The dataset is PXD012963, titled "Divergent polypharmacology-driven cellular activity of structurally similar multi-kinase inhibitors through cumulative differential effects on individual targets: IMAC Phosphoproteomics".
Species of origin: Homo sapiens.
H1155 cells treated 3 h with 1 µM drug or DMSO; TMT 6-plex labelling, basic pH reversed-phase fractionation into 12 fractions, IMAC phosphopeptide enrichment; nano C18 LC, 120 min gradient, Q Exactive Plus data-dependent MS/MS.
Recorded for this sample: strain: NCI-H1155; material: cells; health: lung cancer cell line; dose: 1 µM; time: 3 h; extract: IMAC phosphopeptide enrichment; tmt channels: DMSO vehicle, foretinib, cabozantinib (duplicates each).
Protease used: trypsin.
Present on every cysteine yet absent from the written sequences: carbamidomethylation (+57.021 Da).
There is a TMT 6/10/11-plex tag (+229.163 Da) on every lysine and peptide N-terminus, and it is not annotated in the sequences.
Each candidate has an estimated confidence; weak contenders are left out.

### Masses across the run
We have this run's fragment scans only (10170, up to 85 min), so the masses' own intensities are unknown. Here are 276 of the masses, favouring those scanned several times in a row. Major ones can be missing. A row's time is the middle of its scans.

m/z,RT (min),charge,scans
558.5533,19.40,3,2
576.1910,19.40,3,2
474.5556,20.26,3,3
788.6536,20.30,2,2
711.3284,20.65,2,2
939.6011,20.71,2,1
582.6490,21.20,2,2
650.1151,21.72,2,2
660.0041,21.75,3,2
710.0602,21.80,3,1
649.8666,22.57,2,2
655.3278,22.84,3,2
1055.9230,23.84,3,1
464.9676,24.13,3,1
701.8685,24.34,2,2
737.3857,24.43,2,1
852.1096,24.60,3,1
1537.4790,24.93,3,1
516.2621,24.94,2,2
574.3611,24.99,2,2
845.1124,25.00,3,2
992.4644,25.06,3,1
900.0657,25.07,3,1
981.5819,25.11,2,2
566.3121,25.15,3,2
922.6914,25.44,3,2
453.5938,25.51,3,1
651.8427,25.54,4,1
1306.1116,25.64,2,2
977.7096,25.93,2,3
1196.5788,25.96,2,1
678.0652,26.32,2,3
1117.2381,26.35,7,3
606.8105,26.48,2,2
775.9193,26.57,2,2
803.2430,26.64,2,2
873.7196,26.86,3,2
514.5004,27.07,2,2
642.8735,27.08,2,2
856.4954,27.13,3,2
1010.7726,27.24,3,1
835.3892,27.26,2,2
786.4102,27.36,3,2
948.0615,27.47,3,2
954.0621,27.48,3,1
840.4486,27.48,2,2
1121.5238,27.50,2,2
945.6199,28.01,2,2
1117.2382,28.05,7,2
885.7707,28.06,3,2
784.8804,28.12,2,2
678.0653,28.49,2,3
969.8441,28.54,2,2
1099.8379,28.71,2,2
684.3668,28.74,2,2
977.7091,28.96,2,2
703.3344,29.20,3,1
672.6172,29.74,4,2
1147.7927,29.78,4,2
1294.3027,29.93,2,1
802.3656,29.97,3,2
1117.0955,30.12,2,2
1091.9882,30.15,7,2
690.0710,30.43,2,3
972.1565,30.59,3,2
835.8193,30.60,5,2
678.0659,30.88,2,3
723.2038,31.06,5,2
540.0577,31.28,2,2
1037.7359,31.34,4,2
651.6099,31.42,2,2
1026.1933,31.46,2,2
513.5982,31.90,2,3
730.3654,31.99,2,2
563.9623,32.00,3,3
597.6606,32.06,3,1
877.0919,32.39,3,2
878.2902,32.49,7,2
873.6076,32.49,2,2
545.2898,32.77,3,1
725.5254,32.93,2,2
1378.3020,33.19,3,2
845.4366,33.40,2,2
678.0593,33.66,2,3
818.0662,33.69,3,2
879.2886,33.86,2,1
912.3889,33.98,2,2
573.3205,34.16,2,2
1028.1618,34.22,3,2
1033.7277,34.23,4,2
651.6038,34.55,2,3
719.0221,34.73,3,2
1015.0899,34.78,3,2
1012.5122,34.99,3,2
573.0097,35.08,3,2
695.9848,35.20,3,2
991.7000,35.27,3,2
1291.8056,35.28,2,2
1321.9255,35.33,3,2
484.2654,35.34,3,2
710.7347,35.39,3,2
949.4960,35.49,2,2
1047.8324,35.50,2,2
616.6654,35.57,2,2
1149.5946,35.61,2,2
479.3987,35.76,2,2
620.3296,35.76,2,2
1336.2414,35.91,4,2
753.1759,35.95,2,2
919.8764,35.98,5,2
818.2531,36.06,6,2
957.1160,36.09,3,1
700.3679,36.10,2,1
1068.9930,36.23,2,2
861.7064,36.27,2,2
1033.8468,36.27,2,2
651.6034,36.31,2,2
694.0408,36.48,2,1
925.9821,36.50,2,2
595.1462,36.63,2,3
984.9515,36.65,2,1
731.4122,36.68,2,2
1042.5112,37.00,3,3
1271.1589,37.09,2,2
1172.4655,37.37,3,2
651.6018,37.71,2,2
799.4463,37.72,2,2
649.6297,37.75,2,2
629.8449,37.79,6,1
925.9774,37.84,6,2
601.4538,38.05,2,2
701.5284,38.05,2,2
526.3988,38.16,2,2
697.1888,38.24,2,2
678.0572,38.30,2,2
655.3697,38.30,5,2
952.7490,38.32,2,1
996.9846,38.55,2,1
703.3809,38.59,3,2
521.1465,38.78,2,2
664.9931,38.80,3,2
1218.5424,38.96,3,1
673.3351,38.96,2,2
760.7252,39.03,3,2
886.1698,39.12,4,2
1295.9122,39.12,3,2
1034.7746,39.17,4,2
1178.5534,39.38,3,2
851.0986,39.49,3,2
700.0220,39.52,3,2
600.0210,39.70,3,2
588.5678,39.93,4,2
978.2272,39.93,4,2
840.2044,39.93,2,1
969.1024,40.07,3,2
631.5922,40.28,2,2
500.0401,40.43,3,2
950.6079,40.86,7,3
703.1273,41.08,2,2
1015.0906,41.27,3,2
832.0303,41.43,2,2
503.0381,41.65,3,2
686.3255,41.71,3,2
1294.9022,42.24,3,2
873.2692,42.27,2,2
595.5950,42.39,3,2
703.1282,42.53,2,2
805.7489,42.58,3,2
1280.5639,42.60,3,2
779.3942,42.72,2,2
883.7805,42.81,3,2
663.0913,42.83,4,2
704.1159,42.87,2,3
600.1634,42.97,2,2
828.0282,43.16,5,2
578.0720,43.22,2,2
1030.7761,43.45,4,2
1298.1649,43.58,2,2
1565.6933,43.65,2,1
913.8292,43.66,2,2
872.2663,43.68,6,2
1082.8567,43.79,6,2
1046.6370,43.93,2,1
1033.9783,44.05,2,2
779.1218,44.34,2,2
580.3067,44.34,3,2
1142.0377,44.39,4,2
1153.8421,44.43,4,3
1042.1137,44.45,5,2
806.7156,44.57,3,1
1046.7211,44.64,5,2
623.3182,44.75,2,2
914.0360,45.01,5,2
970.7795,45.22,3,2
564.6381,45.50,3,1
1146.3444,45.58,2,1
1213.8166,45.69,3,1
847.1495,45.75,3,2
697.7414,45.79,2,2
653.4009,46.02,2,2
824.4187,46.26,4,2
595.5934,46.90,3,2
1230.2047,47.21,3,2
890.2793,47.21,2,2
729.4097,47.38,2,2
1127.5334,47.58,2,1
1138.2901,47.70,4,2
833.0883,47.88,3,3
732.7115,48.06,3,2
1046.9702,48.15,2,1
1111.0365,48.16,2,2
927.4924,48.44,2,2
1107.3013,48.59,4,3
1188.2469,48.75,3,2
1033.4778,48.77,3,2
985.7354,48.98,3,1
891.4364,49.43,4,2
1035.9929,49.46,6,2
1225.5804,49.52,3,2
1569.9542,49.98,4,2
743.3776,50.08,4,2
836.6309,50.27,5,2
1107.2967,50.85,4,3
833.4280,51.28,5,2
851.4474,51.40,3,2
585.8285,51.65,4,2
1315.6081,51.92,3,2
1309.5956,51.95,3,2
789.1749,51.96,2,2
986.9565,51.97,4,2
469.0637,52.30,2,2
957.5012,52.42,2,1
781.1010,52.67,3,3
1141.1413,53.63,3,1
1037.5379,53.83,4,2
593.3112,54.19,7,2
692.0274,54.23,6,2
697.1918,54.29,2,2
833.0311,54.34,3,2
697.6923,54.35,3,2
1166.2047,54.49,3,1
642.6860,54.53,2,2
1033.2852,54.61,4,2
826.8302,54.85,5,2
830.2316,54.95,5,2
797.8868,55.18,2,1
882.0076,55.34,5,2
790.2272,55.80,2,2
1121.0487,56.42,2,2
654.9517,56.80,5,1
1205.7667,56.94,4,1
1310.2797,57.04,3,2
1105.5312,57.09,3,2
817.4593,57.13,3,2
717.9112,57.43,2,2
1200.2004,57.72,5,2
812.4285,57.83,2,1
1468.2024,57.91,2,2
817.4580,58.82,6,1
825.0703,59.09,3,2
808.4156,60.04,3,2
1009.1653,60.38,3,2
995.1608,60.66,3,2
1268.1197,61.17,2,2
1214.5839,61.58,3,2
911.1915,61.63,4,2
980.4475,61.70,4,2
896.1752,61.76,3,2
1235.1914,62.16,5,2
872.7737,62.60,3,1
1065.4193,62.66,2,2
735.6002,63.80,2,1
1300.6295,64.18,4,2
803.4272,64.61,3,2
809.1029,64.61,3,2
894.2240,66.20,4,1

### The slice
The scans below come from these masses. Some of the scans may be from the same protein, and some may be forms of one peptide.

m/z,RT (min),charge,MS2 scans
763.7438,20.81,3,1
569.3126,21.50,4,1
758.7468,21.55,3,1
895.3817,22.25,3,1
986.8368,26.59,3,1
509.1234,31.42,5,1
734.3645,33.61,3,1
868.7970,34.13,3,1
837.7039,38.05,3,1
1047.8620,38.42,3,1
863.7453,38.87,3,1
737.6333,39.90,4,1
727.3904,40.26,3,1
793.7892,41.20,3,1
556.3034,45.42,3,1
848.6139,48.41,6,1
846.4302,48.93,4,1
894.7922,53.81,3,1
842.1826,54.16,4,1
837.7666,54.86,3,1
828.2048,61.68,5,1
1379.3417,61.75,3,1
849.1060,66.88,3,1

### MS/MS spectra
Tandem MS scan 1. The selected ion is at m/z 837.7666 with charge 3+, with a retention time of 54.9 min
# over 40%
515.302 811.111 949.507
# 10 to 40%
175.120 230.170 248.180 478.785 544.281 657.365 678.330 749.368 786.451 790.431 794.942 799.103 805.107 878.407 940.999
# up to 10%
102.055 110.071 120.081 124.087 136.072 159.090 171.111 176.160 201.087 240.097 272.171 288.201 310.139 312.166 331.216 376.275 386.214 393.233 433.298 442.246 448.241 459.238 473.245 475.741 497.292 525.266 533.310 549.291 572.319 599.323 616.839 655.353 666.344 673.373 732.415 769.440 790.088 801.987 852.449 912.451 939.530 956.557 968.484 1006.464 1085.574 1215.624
What each peak is: 175.120 (y1 +R), 272.171 (y2 +P), 786.451 (y7), 956.557 (y9 +GL), 478.785 (y9(2+)), 616.839 (y11(2+) +FE), 673.373 (y12(2+) +L), 794.942 (y15(2+) +SGV), 852.449 (y16(2+) +D), 949.507 (y18(2+) +PP), 331.216 (b1 +T), 599.323 (y5-17), 939.530 (y9-17), 940.999 (y18-17(2+)), 515.302 (b3-98), 968.484 (b8-98), 171.111 (internal GL), 310.139 (internal PPD), 102.055 (immonium E), 120.081 (immonium F), 230.170 (tag ion)
Proposed peptide: TTT(ph)PPDSGVLFEGLGISTRPR with an M+1 precursor, probability 95%; or TT(ph)TPPDSGVLFEGLGISTRPR with an M+1 precursor, probability 5%

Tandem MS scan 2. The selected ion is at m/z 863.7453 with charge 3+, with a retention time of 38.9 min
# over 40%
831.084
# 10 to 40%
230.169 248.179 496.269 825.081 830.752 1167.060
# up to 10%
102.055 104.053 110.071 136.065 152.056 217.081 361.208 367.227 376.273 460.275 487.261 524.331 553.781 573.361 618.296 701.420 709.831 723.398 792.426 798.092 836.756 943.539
What each peak is: 367.227 (y5(2+)), 496.269 (y7(2+) +EE), 553.781 (y8(2+) +D), 618.296 (y9(2+) +E), 361.208 (b1 +M), 460.275 (b2 +V), 573.361 (b3 +I), 701.420 (b4 +Q), 943.539 (b6 +EI), 487.261 (y7-18(2+)), 709.831 (y11-98(2+)), 830.752 (prec-98(3+)), 102.055 (immonium E), 104.053 (immonium M), 230.169 (tag ion), 831.084 (prec-98(3+)+i)
Proposed peptide: MVIQEIENS(ph)EDEEGKSGR with an M+1 precursor, probability 85%; or MVIQEIENSEDEEGKS(ph)GR with an M+1 precursor, probability 5%

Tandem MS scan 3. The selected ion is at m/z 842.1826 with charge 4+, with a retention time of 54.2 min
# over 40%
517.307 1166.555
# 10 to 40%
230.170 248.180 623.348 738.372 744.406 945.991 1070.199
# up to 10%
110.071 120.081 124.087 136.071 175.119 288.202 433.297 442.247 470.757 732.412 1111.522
What each peak is: 175.119 (y1 +R), 288.202 (y2 +L), 1111.522 (y10), 945.991 (y14(2+)), 517.307 (b5(2+)), 623.348 (b7(2+) +PD), 738.372 (b9(2+) +DD), 120.081 (immonium F), 230.170 (tag ion)
Proposed peptide: FSPKDPDDDKFFQSAMSICSSLR, probability 90%

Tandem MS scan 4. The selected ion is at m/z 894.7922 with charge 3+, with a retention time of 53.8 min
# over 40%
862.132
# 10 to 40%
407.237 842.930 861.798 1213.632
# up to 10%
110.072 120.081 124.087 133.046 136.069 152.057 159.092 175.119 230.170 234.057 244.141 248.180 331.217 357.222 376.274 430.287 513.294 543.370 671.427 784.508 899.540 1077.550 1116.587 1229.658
What each peak is: 175.119 (y1 +R), 331.217 (b1 +T), 430.287 (b2 +V), 543.370 (b3 +L), 671.427 (b4 +Q), 784.508 (b5 +I), 899.540 (b6 +D), 1116.587 (b8 +CG), 1229.658 (b9 +L), 244.141 (y2-98), 357.222 (y3-98), 407.237 (y7-98(2+)), 842.930 (y15-98(2+)), 1077.550 (y19-98(2+)), 861.798 (prec-98(3+)), 230.170 (tag ion), 862.132 (prec-98(3+)+i)
Proposed peptide: TVLQIDCGLQLANDSVNRLS(ph)R with an M+1 precursor, probability 90%; or TVLQIDCGLQLANDS(ph)VNRLSR with an M+1 precursor, probability 5%

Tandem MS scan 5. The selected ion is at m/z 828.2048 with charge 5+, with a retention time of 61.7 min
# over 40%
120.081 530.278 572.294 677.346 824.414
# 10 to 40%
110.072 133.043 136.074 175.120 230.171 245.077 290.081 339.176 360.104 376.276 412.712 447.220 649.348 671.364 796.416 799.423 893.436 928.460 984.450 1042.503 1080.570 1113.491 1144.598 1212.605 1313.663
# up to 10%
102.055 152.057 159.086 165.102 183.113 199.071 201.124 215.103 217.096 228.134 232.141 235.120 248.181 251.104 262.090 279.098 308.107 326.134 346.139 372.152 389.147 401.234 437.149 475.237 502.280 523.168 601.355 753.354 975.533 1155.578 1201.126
What each peak is: 175.120 (y1 +R), 475.237 (y3 +HY), 159.086 (y3(3+)), 572.294 (y4 +P), 671.364 (y5 +V), 799.423 (y6 +Q), 928.460 (y7 +E), 1042.503 (y8 +N), 1155.578 (y9 +L), 1212.605 (y10 +G), 1313.663 (y11 +T), 1080.570 (y16(2+)), 1144.598 (y17(2+) +Q), 1201.126 (y18(2+) +I), 401.234 (b2 +GN), 530.278 (b3 +E), 677.346 (b4 +F), 824.414 (b5 +F), 984.450 (b6 +C), 1113.491 (b7 +E), 502.280 (a3), 649.348 (a4), 796.416 (a5), 215.103 (internal VD), 228.134 (internal NL), 235.120 (internal PH), 245.077 (internal DE), 251.104 (internal DY-28), 279.098 (internal DY), 290.081 (internal CE), 308.107 (internal FC), 360.104 (internal DED), 372.152 (internal NEQ), 389.147 (internal CEV), 437.149 (internal FCE), 523.168 (internal DEDY), 601.355 (internal QDK), 102.055 (immonium E), 110.072 (immonium H), 120.081 (immonium F), 133.043 (immonium C(cam)), 136.074 (immonium Y), 230.171 (tag ion)
Proposed peptide: GNEFFCEVDEDYIQDKFNLTGLNEQVPHYR with an M+2 precursor, probability 98%

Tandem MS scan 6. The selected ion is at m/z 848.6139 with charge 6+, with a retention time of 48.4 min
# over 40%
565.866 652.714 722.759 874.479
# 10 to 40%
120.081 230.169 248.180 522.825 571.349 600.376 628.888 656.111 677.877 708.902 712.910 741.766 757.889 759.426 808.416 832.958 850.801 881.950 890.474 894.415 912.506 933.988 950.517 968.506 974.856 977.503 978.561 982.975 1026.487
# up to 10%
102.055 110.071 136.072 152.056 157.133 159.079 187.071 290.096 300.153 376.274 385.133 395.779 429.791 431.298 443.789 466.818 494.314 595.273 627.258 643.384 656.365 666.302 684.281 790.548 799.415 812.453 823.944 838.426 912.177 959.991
What each peak is: 376.274 (y1 +K), 790.548 (y3 +GK), 395.779 (y3(2+)), 431.298 (y4(2+) +A), 466.818 (y5(2+) +A), 565.866 (y7(2+) +PT), 677.877 (y9(2+) +GS(ph)), 757.889 (y10(2+) +C), 808.416 (y11(2+) +T), 881.950 (y12(2+) +F), 982.975 (y14(2+) +SD), 1026.487 (y15(2+) +S), 443.789 (b4(2+)), 494.314 (b5(2+) +T), 522.825 (b6(2+) +G), 571.349 (b7(2+) +P), 712.910 (b10(2+) +PAD), 978.561 (b13(2+) +SSK), 652.714 (b13(3+)), 722.759 (b15(3+) +PI), 741.766 (b16(3+) +G), 812.453 (b18(3+) +PD), 850.801 (b19(3+) +D), 874.479 (b20(3+) +A), 912.177 (b21(3+) +I), 950.517 (b22(3+) +D), 600.376 (y8-98(2+)), 628.888 (y9-98(2+)), 708.902 (y10-98(2+)), 759.426 (y11-98(2+)), 799.415 (y11-18(2+)), 832.958 (y12-98(2+)), 890.474 (y13-98(2+)), 933.988 (y14-98(2+)), 977.503 (y15-98(2+)), 187.071 (internal EG), 290.096 (internal DSS), 300.153 (internal EGI), 385.133 (internal GPDD), 595.273 (internal PIGPDD), 627.258 (internal PDDAID), 102.055 (immonium E), 120.081 (immonium F), 230.169 (tag ion), 912.506 (b21(3+)+i)
Proposed peptide: KEGITGPPADSSKPIGPDDAIDALSSDFTCGS(ph)PTAAGKK with an M+2 precursor, probability 98%

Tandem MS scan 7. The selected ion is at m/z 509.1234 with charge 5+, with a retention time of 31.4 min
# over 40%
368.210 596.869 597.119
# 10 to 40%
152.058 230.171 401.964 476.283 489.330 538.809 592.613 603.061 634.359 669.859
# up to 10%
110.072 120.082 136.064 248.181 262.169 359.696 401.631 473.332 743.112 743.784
What each peak is: 401.964 (y4(3+)), 489.330 (y6(3+) +FD), 603.061 (y9(3+) +LID), 262.169 (b2(2+) +HR), 368.210 (b4(2+) +PD), 538.809 (b7(2+) +LID), 669.859 (b9(2+) +FD), 359.696 (b4-17(2+)), 110.072 (immonium H), 120.082 (immonium F), 230.171 (tag ion)
Proposed peptide: HRPDLIDFDKLKK, probability 90%

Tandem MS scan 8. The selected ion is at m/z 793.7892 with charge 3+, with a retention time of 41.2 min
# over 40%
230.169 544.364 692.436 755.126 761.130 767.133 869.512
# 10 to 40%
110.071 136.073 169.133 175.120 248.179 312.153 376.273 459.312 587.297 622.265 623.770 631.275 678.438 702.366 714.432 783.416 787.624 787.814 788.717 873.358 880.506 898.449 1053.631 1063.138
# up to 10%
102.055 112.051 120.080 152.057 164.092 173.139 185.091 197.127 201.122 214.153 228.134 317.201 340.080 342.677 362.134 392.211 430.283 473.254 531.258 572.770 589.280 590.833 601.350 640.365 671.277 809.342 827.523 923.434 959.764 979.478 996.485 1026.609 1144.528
What each peak is: 376.273 (y1 +K), 544.364 (y3 +PA), 996.485 (y7), 317.201 (b1 +S), 430.283 (b2 +L), 601.350 (b4 +GN), 714.432 (b5 +I), 1026.609 (b8 +LQA), 692.436 (b9(2+) +K), 869.512 (b13-98(2+)), 459.312 (a3), 761.130 (prec-98(3+)), 230.169 (tag ion)
Proposed peptide: SLGNILQAKPTSS(ph)PAK, probability 80%; or SLGNILQAKPTS(ph)SPAK, probability 15%

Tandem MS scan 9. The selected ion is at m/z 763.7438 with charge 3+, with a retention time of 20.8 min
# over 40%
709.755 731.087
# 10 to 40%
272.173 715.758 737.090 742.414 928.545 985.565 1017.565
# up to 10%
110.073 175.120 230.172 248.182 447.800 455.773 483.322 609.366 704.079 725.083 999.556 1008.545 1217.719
What each peak is: 175.120 (y1 +R), 272.173 (y2 +P), 447.800 (b4(2+)), 483.322 (b5(2+) +A), 1217.719 (b7 +HD), 609.366 (b7(2+)), 731.087 (prec-98(3+)), 742.414 (prec-64(3+)), 110.073 (immonium H), 230.172 (tag ion)
Proposed peptide: KHGLAHDEM(ox)KS(ph)PR, probability 90%

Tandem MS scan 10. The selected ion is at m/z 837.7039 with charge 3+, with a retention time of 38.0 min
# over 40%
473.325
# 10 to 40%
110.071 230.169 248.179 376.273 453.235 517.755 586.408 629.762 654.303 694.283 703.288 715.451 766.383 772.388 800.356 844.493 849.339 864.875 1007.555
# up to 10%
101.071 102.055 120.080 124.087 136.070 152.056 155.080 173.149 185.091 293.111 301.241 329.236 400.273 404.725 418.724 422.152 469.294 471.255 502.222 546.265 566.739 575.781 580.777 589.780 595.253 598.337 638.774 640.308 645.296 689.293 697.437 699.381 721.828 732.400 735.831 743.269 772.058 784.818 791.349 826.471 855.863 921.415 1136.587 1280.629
What each peak is: 376.273 (y1 +K), 473.325 (y2 +P), 586.408 (y3 +L), 715.451 (y4 +E), 844.493 (y5 +E), 1007.555 (y6 +Y), 1136.587 (y7 +E), 329.236 (b1 +V), 400.273 (b2 +A), 697.437 (y4-18), 469.294 (b3-98), 598.337 (b4-98), 699.381 (b5-98), 418.724 (b6-98(2+)), 502.222 (b7-98(2+)), 566.739 (b8-98(2+)), 595.253 (b9-98(2+)), 638.774 (b10-98(2+)), 703.288 (b11-98(2+)), 743.269 (b11-18(2+)), 784.818 (b12-98(2+)), 849.339 (b13-98(2+)), 301.241 (a1), 293.111 (internal EY), 422.152 (internal EYE), 102.055 (immonium E), 110.071 (immonium H), 230.169 (tag ion)
Proposed peptide: VAS(ph)ETHS(ph)EGSEYEELPK with an M+1 precursor, probability 95%

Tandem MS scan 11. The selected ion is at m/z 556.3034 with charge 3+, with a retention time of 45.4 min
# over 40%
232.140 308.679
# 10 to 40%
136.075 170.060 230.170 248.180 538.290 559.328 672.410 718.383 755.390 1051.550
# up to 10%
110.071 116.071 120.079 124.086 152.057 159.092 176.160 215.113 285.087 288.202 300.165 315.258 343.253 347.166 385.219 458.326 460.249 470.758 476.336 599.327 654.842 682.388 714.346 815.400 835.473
What each peak is: 232.140 (y2 +GR), 347.166 (y3 +D), 308.679 (y5(2+) +LR), 343.253 (b1 +I), 559.328 (b3 +TD), 672.410 (b4 +L), 835.473 (b5 +Y), 1051.550 (b7 +TD), 718.383 (b10(2+) +LRD), 215.113 (y2-17), 599.327 (y5-17), 300.165 (y5-17(2+)), 714.346 (y6-17), 815.400 (y7-17), 315.258 (a1), 385.219 (internal DLR), 136.075 (immonium Y), 230.170 (tag ion)
Proposed peptide: ITDLYTDLRDGR, probability 99%

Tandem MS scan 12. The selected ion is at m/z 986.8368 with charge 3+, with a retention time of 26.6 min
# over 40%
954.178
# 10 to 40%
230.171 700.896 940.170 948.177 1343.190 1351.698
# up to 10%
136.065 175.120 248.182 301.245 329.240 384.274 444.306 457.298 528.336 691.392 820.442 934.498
What each peak is: 175.120 (y1 +R), 444.306 (y3 +LR), 700.896 (y10(2+)), 329.240 (b1 +V), 457.298 (b2 +Q), 528.336 (b3 +A), 820.442 (b5 +YE), 1343.190 (b21-98(2+)), 301.245 (a1), 230.171 (tag ion)
Proposed peptide: VQAYEEPSVASS(ph)PNGKESDLRR with an M+1 precursor, probability 65%; or VQAYEEPS(ph)VASSPNGKESDLRR with an M+1 precursor, probability 10%; or VQAYEEPSVAS(ph)SPNGKESDLRR with an M+1 precursor, probability 10%

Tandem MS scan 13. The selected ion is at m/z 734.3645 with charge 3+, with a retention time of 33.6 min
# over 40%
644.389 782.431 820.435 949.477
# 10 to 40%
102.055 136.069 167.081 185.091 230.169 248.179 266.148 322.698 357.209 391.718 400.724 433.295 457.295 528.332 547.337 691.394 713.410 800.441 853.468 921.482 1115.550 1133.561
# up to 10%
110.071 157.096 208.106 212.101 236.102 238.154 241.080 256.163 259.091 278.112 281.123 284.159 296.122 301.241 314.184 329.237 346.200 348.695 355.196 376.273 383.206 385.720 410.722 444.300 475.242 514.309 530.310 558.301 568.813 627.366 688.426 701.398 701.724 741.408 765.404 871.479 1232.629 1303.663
What each peak is: 376.273 (y1 +K), 433.295 (y2 +G), 547.337 (y3 +N), 644.389 (y4 +P), 322.698 (y4(2+)), 329.237 (b1 +V), 457.295 (b2 +Q), 528.332 (b3 +A), 691.394 (b4 +Y), 820.435 (b5 +E), 949.477 (b6 +E), 1133.561 (b8 +PS), 1232.629 (b9 +V), 1303.663 (b10 +A), 530.310 (y3-17), 627.366 (y4-17), 314.184 (y4-17(2+)), 713.410 (y5-98), 357.209 (y5-98(2+)), 800.441 (y6-98), 400.724 (y6-98(2+)), 871.479 (y7-98), 1115.550 (b8-18), 301.241 (a1), 921.482 (a6), 157.096 (internal PS-28), 167.081 (internal PS-18), 185.091 (internal PS), 212.101 (internal PN), 241.080 (internal EE-18), 259.091 (internal EE), 266.148 (internal PSV-18), 284.159 (internal PSV), 355.196 (internal PSVA), 102.055 (immonium E), 230.169 (tag ion)
Proposed peptide: VQAYEEPSVASS(ph)PNGK, probability 98%

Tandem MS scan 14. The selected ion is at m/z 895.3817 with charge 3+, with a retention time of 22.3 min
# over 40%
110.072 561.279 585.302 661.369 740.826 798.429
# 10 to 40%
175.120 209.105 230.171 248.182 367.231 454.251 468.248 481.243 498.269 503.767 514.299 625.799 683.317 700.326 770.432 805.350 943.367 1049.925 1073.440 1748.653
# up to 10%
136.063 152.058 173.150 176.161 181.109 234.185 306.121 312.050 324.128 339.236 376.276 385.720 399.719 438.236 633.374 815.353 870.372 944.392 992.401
What each peak is: 175.120 (y1 +R), 498.269 (y4 +PPE), 585.302 (y5 +S), 700.326 (y6 +D), 815.353 (y7 +D), 944.392 (y8 +E), 1073.440 (y9 +E), 367.231 (b1 +H), 514.299 (b2 +F), 661.369 (b3 +F), 798.429 (b4 +H), 399.719 (b4(2+)), 468.248 (b5(2+) +H), 503.767 (b6(2+) +A), 561.279 (b7(2+) +D), 625.799 (b8(2+) +E), 683.317 (b9(2+) +D), 740.826 (b10(2+) +D), 805.350 (b11(2+) +E), 481.243 (y4-17), 339.236 (a1), 633.374 (a3), 770.432 (a4), 181.109 (internal HA-28), 209.105 (internal HA), 110.072 (immonium H), 230.171 (tag ion)
Proposed peptide: HFFHHADEDDEEEDDSPPER with an M+2 precursor, probability 99%

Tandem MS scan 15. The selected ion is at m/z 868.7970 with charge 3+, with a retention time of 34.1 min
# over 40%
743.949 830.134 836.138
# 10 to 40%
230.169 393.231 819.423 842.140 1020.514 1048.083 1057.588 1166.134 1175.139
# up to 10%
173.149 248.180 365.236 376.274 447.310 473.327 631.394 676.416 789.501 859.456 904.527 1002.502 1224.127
What each peak is: 376.274 (y1 +K), 447.310 (y2 +A), 676.416 (y4 +TQ), 789.501 (y5 +L), 904.527 (y6 +D), 631.394 (y7(2+) +K), 743.949 (y9(2+) +PQ), 393.231 (b1 +Y), 1057.588 (y16-98(2+)), 1020.514 (b8-98), 859.456 (b12-98(2+)), 365.236 (a1), 836.138 (prec-98(3+)), 230.169 (tag ion)
Proposed peptide: YPSSISSS(ph)PQKDLTQAK, probability 45%; or YPS(ph)SISSSPQKDLTQAK, probability 20%; or YPSS(ph)ISSSPQKDLTQAK, probability 15%; or YPSSIS(ph)SSPQKDLTQAK, probability 10%

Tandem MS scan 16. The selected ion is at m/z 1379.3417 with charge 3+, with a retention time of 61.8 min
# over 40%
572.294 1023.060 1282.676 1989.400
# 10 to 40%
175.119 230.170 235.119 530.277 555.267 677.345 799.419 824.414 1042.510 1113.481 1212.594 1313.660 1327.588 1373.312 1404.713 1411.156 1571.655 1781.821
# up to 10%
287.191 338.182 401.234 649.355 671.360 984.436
What each peak is: 175.119 (y1 +R), 338.182 (y2 +Y), 572.294 (y4 +PH), 671.360 (y5 +V), 799.419 (y6 +Q), 1042.510 (y8 +NE), 1313.660 (y11 +TGL), 1023.060 (y15(2+)), 1282.676 (y19(2+)), 1404.713 (y21(2+) +ED), 287.191 (b1 +G), 401.234 (b2 +N), 530.277 (b3 +E), 677.345 (b4 +F), 824.414 (b5 +F), 984.436 (b6 +C), 1113.481 (b7 +E), 1327.588 (b9 +VD), 1571.655 (b11 +ED), 555.267 (y4-17), 649.355 (a4), 1373.312 (prec-17(3+)), 235.119 (internal PH), 230.170 (tag ion)
Proposed peptide: GNEFFCEVDEDYIQDKFNLTGLNEQVPHYR with an M+1 precursor, probability 99%

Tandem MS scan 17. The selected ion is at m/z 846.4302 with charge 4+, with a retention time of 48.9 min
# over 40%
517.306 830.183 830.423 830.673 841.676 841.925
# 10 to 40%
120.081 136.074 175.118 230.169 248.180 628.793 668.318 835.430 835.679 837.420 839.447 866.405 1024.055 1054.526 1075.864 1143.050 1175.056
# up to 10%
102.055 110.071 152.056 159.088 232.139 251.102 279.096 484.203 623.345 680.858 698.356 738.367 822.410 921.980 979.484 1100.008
What each peak is: 175.118 (y1 +R), 822.410 (y7), 1175.056 (y18(2+)), 517.306 (b5(2+)), 623.345 (b7(2+) +PD), 680.858 (b8(2+) +D), 738.367 (b9(2+) +D), 1143.050 (y18-64(2+)), 830.183 (prec-64(4+)), 841.676 (prec-18(4+)), 841.925 (prec-17(4+)), 120.081 (immonium F), 230.169 (tag ion)
Proposed peptide: FSPKDPDDDKFFQSAM(ox)SICSSLR with an M+1 precursor, probability 85%

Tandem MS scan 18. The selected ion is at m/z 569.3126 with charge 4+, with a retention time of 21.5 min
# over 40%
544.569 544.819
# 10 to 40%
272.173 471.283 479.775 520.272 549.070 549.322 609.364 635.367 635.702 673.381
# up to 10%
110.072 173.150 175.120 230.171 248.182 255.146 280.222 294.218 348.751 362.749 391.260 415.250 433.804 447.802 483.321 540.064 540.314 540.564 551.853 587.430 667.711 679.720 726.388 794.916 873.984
What each peak is: 175.120 (y1 +R), 272.173 (y2 +P), 587.430 (b1 +K), 294.218 (b1(2+)), 362.749 (b2(2+) +H), 391.260 (b3(2+) +G), 447.802 (b4(2+) +L), 483.321 (b5(2+) +A), 551.853 (b6(2+) +H), 609.364 (b7(2+) +D), 255.146 (y2-17), 415.250 (y5-98(2+)), 479.775 (y6-98(2+)), 726.388 (y11-98(2+)), 794.916 (y12-98(2+)), 544.569 (prec-98(4+)), 110.072 (immonium H), 230.171 (tag ion), 544.819 (prec-98(4+)+i)
Proposed peptide: KHGLAHDEMKS(ph)PR with an M+1 precursor, probability 99%

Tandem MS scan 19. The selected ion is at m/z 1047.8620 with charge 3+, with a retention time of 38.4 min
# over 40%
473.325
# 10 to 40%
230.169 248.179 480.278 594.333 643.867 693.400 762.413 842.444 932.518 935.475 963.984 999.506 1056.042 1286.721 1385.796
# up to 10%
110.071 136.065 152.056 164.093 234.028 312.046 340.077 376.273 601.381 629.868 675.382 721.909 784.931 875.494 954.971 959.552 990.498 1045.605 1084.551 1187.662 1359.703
What each peak is: 376.273 (y1 +K), 473.325 (y2 +P), 675.382 (y4 +SD), 762.413 (y5 +S), 875.494 (y6 +L), 932.518 (y7 +G), 1045.605 (y8 +I), 959.552 (b4), 480.278 (b4(2+)), 1187.662 (b6 +VE), 594.333 (b6(2+)), 1286.721 (b7 +V), 643.867 (b7(2+)), 1385.796 (b8 +V), 693.400 (b8(2+)), 721.909 (b9(2+) +G), 784.931 (b11-98(2+)), 842.444 (b12-98(2+)), 935.475 (b14-98(2+)), 963.984 (b15-98(2+)), 999.506 (b16-98(2+)), 1056.042 (b17-98(2+)), 1084.551 (b18-98(2+)), 230.169 (tag ion)
Proposed peptide: QKEDVEVVGGS(ph)DGEGAIGLSSDPK with an M+1 precursor, probability 99%

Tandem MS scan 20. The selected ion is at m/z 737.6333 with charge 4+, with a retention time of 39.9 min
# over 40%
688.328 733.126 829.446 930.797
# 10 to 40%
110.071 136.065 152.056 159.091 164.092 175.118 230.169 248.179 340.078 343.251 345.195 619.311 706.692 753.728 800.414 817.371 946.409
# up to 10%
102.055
What each peak is: 175.118 (y1 +R), 619.311 (y6), 829.446 (y8 +PI), 753.728 (y17(3+)), 345.195 (b1 +D), 688.328 (b4 +VED), 817.371 (b5 +E), 946.409 (b6 +E), 706.692 (b13(3+)), 800.414 (b16(3+) +PIA), 733.126 (prec-17(4+)), 102.055 (immonium E), 159.091 (immonium W), 230.169 (tag ion)
Proposed peptide: DVEDEETWIREKEPIAASTNR with an M+1 precursor, probability 90%

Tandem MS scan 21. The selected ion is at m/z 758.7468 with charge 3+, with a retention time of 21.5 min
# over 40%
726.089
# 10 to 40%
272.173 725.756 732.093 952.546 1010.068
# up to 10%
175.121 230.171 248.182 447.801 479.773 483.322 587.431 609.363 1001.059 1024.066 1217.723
What each peak is: 175.121 (y1 +R), 272.173 (y2 +P), 587.431 (b1 +K), 447.801 (b4(2+) +HGL), 483.322 (b5(2+) +A), 1217.723 (b7 +HD), 609.363 (b7(2+)), 479.773 (y6-98(2+)), 952.546 (b11-98(2+)), 725.756 (prec-98(3+)), 230.171 (tag ion), 726.089 (prec-98(3+)+i)
Proposed peptide: KHGLAHDEMKS(ph)PR with an M+1 precursor, probability 99%

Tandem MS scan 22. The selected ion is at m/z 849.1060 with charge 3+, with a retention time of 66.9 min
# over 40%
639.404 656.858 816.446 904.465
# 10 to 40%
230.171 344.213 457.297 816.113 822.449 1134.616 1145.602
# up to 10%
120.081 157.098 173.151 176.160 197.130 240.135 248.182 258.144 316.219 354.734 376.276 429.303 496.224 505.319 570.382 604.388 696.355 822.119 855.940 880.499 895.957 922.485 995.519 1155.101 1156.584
What each peak is: 376.276 (y1 +K), 505.319 (y2 +E), 604.388 (y3 +V), 880.499 (y5 +FE), 656.858 (y8(2+) +FRE), 855.940 (y11(2+) +PWD), 904.465 (y12(2+) +P), 344.213 (b1 +N), 457.297 (b2 +I), 570.382 (b3 +I), 895.957 (y12-17(2+)), 995.519 (y14-98(2+)), 639.404 (b4-98), 1134.616 (b8-98), 316.219 (a1), 429.303 (a2), 816.113 (prec-98(3+)), 120.081 (immonium F), 230.171 (tag ion), 816.446 (prec-98(3+)+i)
Proposed peptide: NIIS(ph)PPWDFREFEVEK with an M+1 precursor, probability 99%

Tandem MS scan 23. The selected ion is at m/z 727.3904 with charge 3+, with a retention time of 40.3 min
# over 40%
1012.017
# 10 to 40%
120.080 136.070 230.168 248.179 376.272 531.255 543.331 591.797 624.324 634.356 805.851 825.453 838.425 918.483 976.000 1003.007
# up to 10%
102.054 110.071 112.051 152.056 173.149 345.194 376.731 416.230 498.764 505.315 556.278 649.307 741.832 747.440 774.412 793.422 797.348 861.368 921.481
What each peak is: 376.272 (y1 +K), 505.315 (y2 +E), 634.356 (y3 +E), 747.440 (y4 +I), 825.453 (y9(2+)), 918.483 (y11(2+) +AD), 345.194 (b1 +D), 416.230 (b2 +A), 531.255 (b3 +D), 624.324 (b7(2+)), 838.425 (b10(2+) +WIE), 102.054 (immonium E), 230.168 (tag ion)
Proposed peptide: DADETKEWIEEK, probability 99%

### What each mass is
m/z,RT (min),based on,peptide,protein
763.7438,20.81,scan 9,KHGLAHDEM(ox)KS(ph)PR,THRAP3
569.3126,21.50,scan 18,KHGLAHDEMKS(ph)PR with an M+1 precursor,THRAP3
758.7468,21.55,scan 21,KHGLAHDEMKS(ph)PR with an M+1 precursor,THRAP3
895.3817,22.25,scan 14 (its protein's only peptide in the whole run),HFFHHADEDDEEEDDSPPER with an M+2 precursor,PPIP5K2 (rests on one peptide)
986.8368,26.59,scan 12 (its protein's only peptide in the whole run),VQAYEEPSVASS(ph)PNGKESDLRR with an M+1 precursor (site uncertain),POP1 (rests on one peptide)
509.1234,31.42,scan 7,HRPDLIDFDKLKK,SPTBN1
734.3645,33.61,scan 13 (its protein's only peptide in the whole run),VQAYEEPSVASS(ph)PNGK,POP1 (rests on one peptide)
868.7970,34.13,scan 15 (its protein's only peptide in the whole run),YPSSISSS(ph)PQKDLTQAK (site uncertain),UBAP2L (rests on one peptide)
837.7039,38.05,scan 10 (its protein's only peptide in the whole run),VAS(ph)ETHS(ph)EGSEYEELPK with an M+1 precursor,PRRC2B (rests on one peptide)
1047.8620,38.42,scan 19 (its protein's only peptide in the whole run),QKEDVEVVGGS(ph)DGEGAIGLSSDPK with an M+1 precursor,CDC26 (rests on one peptide)
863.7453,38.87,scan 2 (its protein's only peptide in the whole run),MVIQEIENS(ph)EDEEGKSGR with an M+1 precursor (site uncertain),SPAG1 (rests on one peptide)
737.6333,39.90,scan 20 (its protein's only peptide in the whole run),DVEDEETWIREKEPIAASTNR with an M+1 precursor,SPTAN1 (rests on one peptide)
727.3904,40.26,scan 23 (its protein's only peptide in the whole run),DADETKEWIEEK,SPTAN1 (rests on one peptide)
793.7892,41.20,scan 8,SLGNILQAKPTSS(ph)PAK (site uncertain),TCOF1
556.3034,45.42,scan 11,ITDLYTDLRDGR,SPTBN1
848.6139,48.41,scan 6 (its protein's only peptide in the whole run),KEGITGPPADSSKPIGPDDAIDALSSDFTCGS(ph)PTAAGKK with an M+2 precursor,CAST (rests on one peptide)
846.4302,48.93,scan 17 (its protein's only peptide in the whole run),FSPKDPDDDKFFQSAM(ox)SICSSLR with an M+1 precursor,PTCD3 (rests on one peptide)
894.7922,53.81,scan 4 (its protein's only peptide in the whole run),TVLQIDCGLQLANDSVNRLS(ph)R with an M+1 precursor (site uncertain),SPAG1 (rests on one peptide)
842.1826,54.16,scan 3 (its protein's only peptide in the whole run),FSPKDPDDDKFFQSAMSICSSLR,PTCD3 (rests on one peptide)
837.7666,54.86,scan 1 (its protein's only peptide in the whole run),TTT(ph)PPDSGVLFEGLGISTRPR with an M+1 precursor (site uncertain),TOPORS (rests on one peptide)
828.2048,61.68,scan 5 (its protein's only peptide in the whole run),GNEFFCEVDEDYIQDKFNLTGLNEQVPHYR with an M+2 precursor,CSNK2B (rests on one peptide)
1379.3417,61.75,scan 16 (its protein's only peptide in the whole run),GNEFFCEVDEDYIQDKFNLTGLNEQVPHYR with an M+1 precursor,CSNK2B (rests on one peptide)
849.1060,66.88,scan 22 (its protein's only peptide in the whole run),NIIS(ph)PPWDFREFEVEK with an M+1 precursor,CDC16 (rests on one peptide)

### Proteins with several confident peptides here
- Scans 2 and 4: 2 peptides of Sperm-associated antigen 1 (SPAG1, Q07617). These scans cover residues 339-356 and 546-566 of its 926 residues.
- Scans 7 and 11: 2 peptides of Spectrin beta chain, non-erythrocytic 1 (SPTBN1, Q01082). These scans cover residues 75-86 and 215-227 of its 2364 residues.
- Scans 12 and 13: 2 peptides of Ribonucleases P/MRP protein subunit POP1 (POP1, Q99575). These scans cover residues 719-740 of its 1024 residues.
- Scans 20 and 23: 2 peptides of Spectrin alpha chain, non-erythrocytic 1 (SPTAN1, Q13813). These scans cover residues 792-812 and 1241-1252 of its 2472 residues.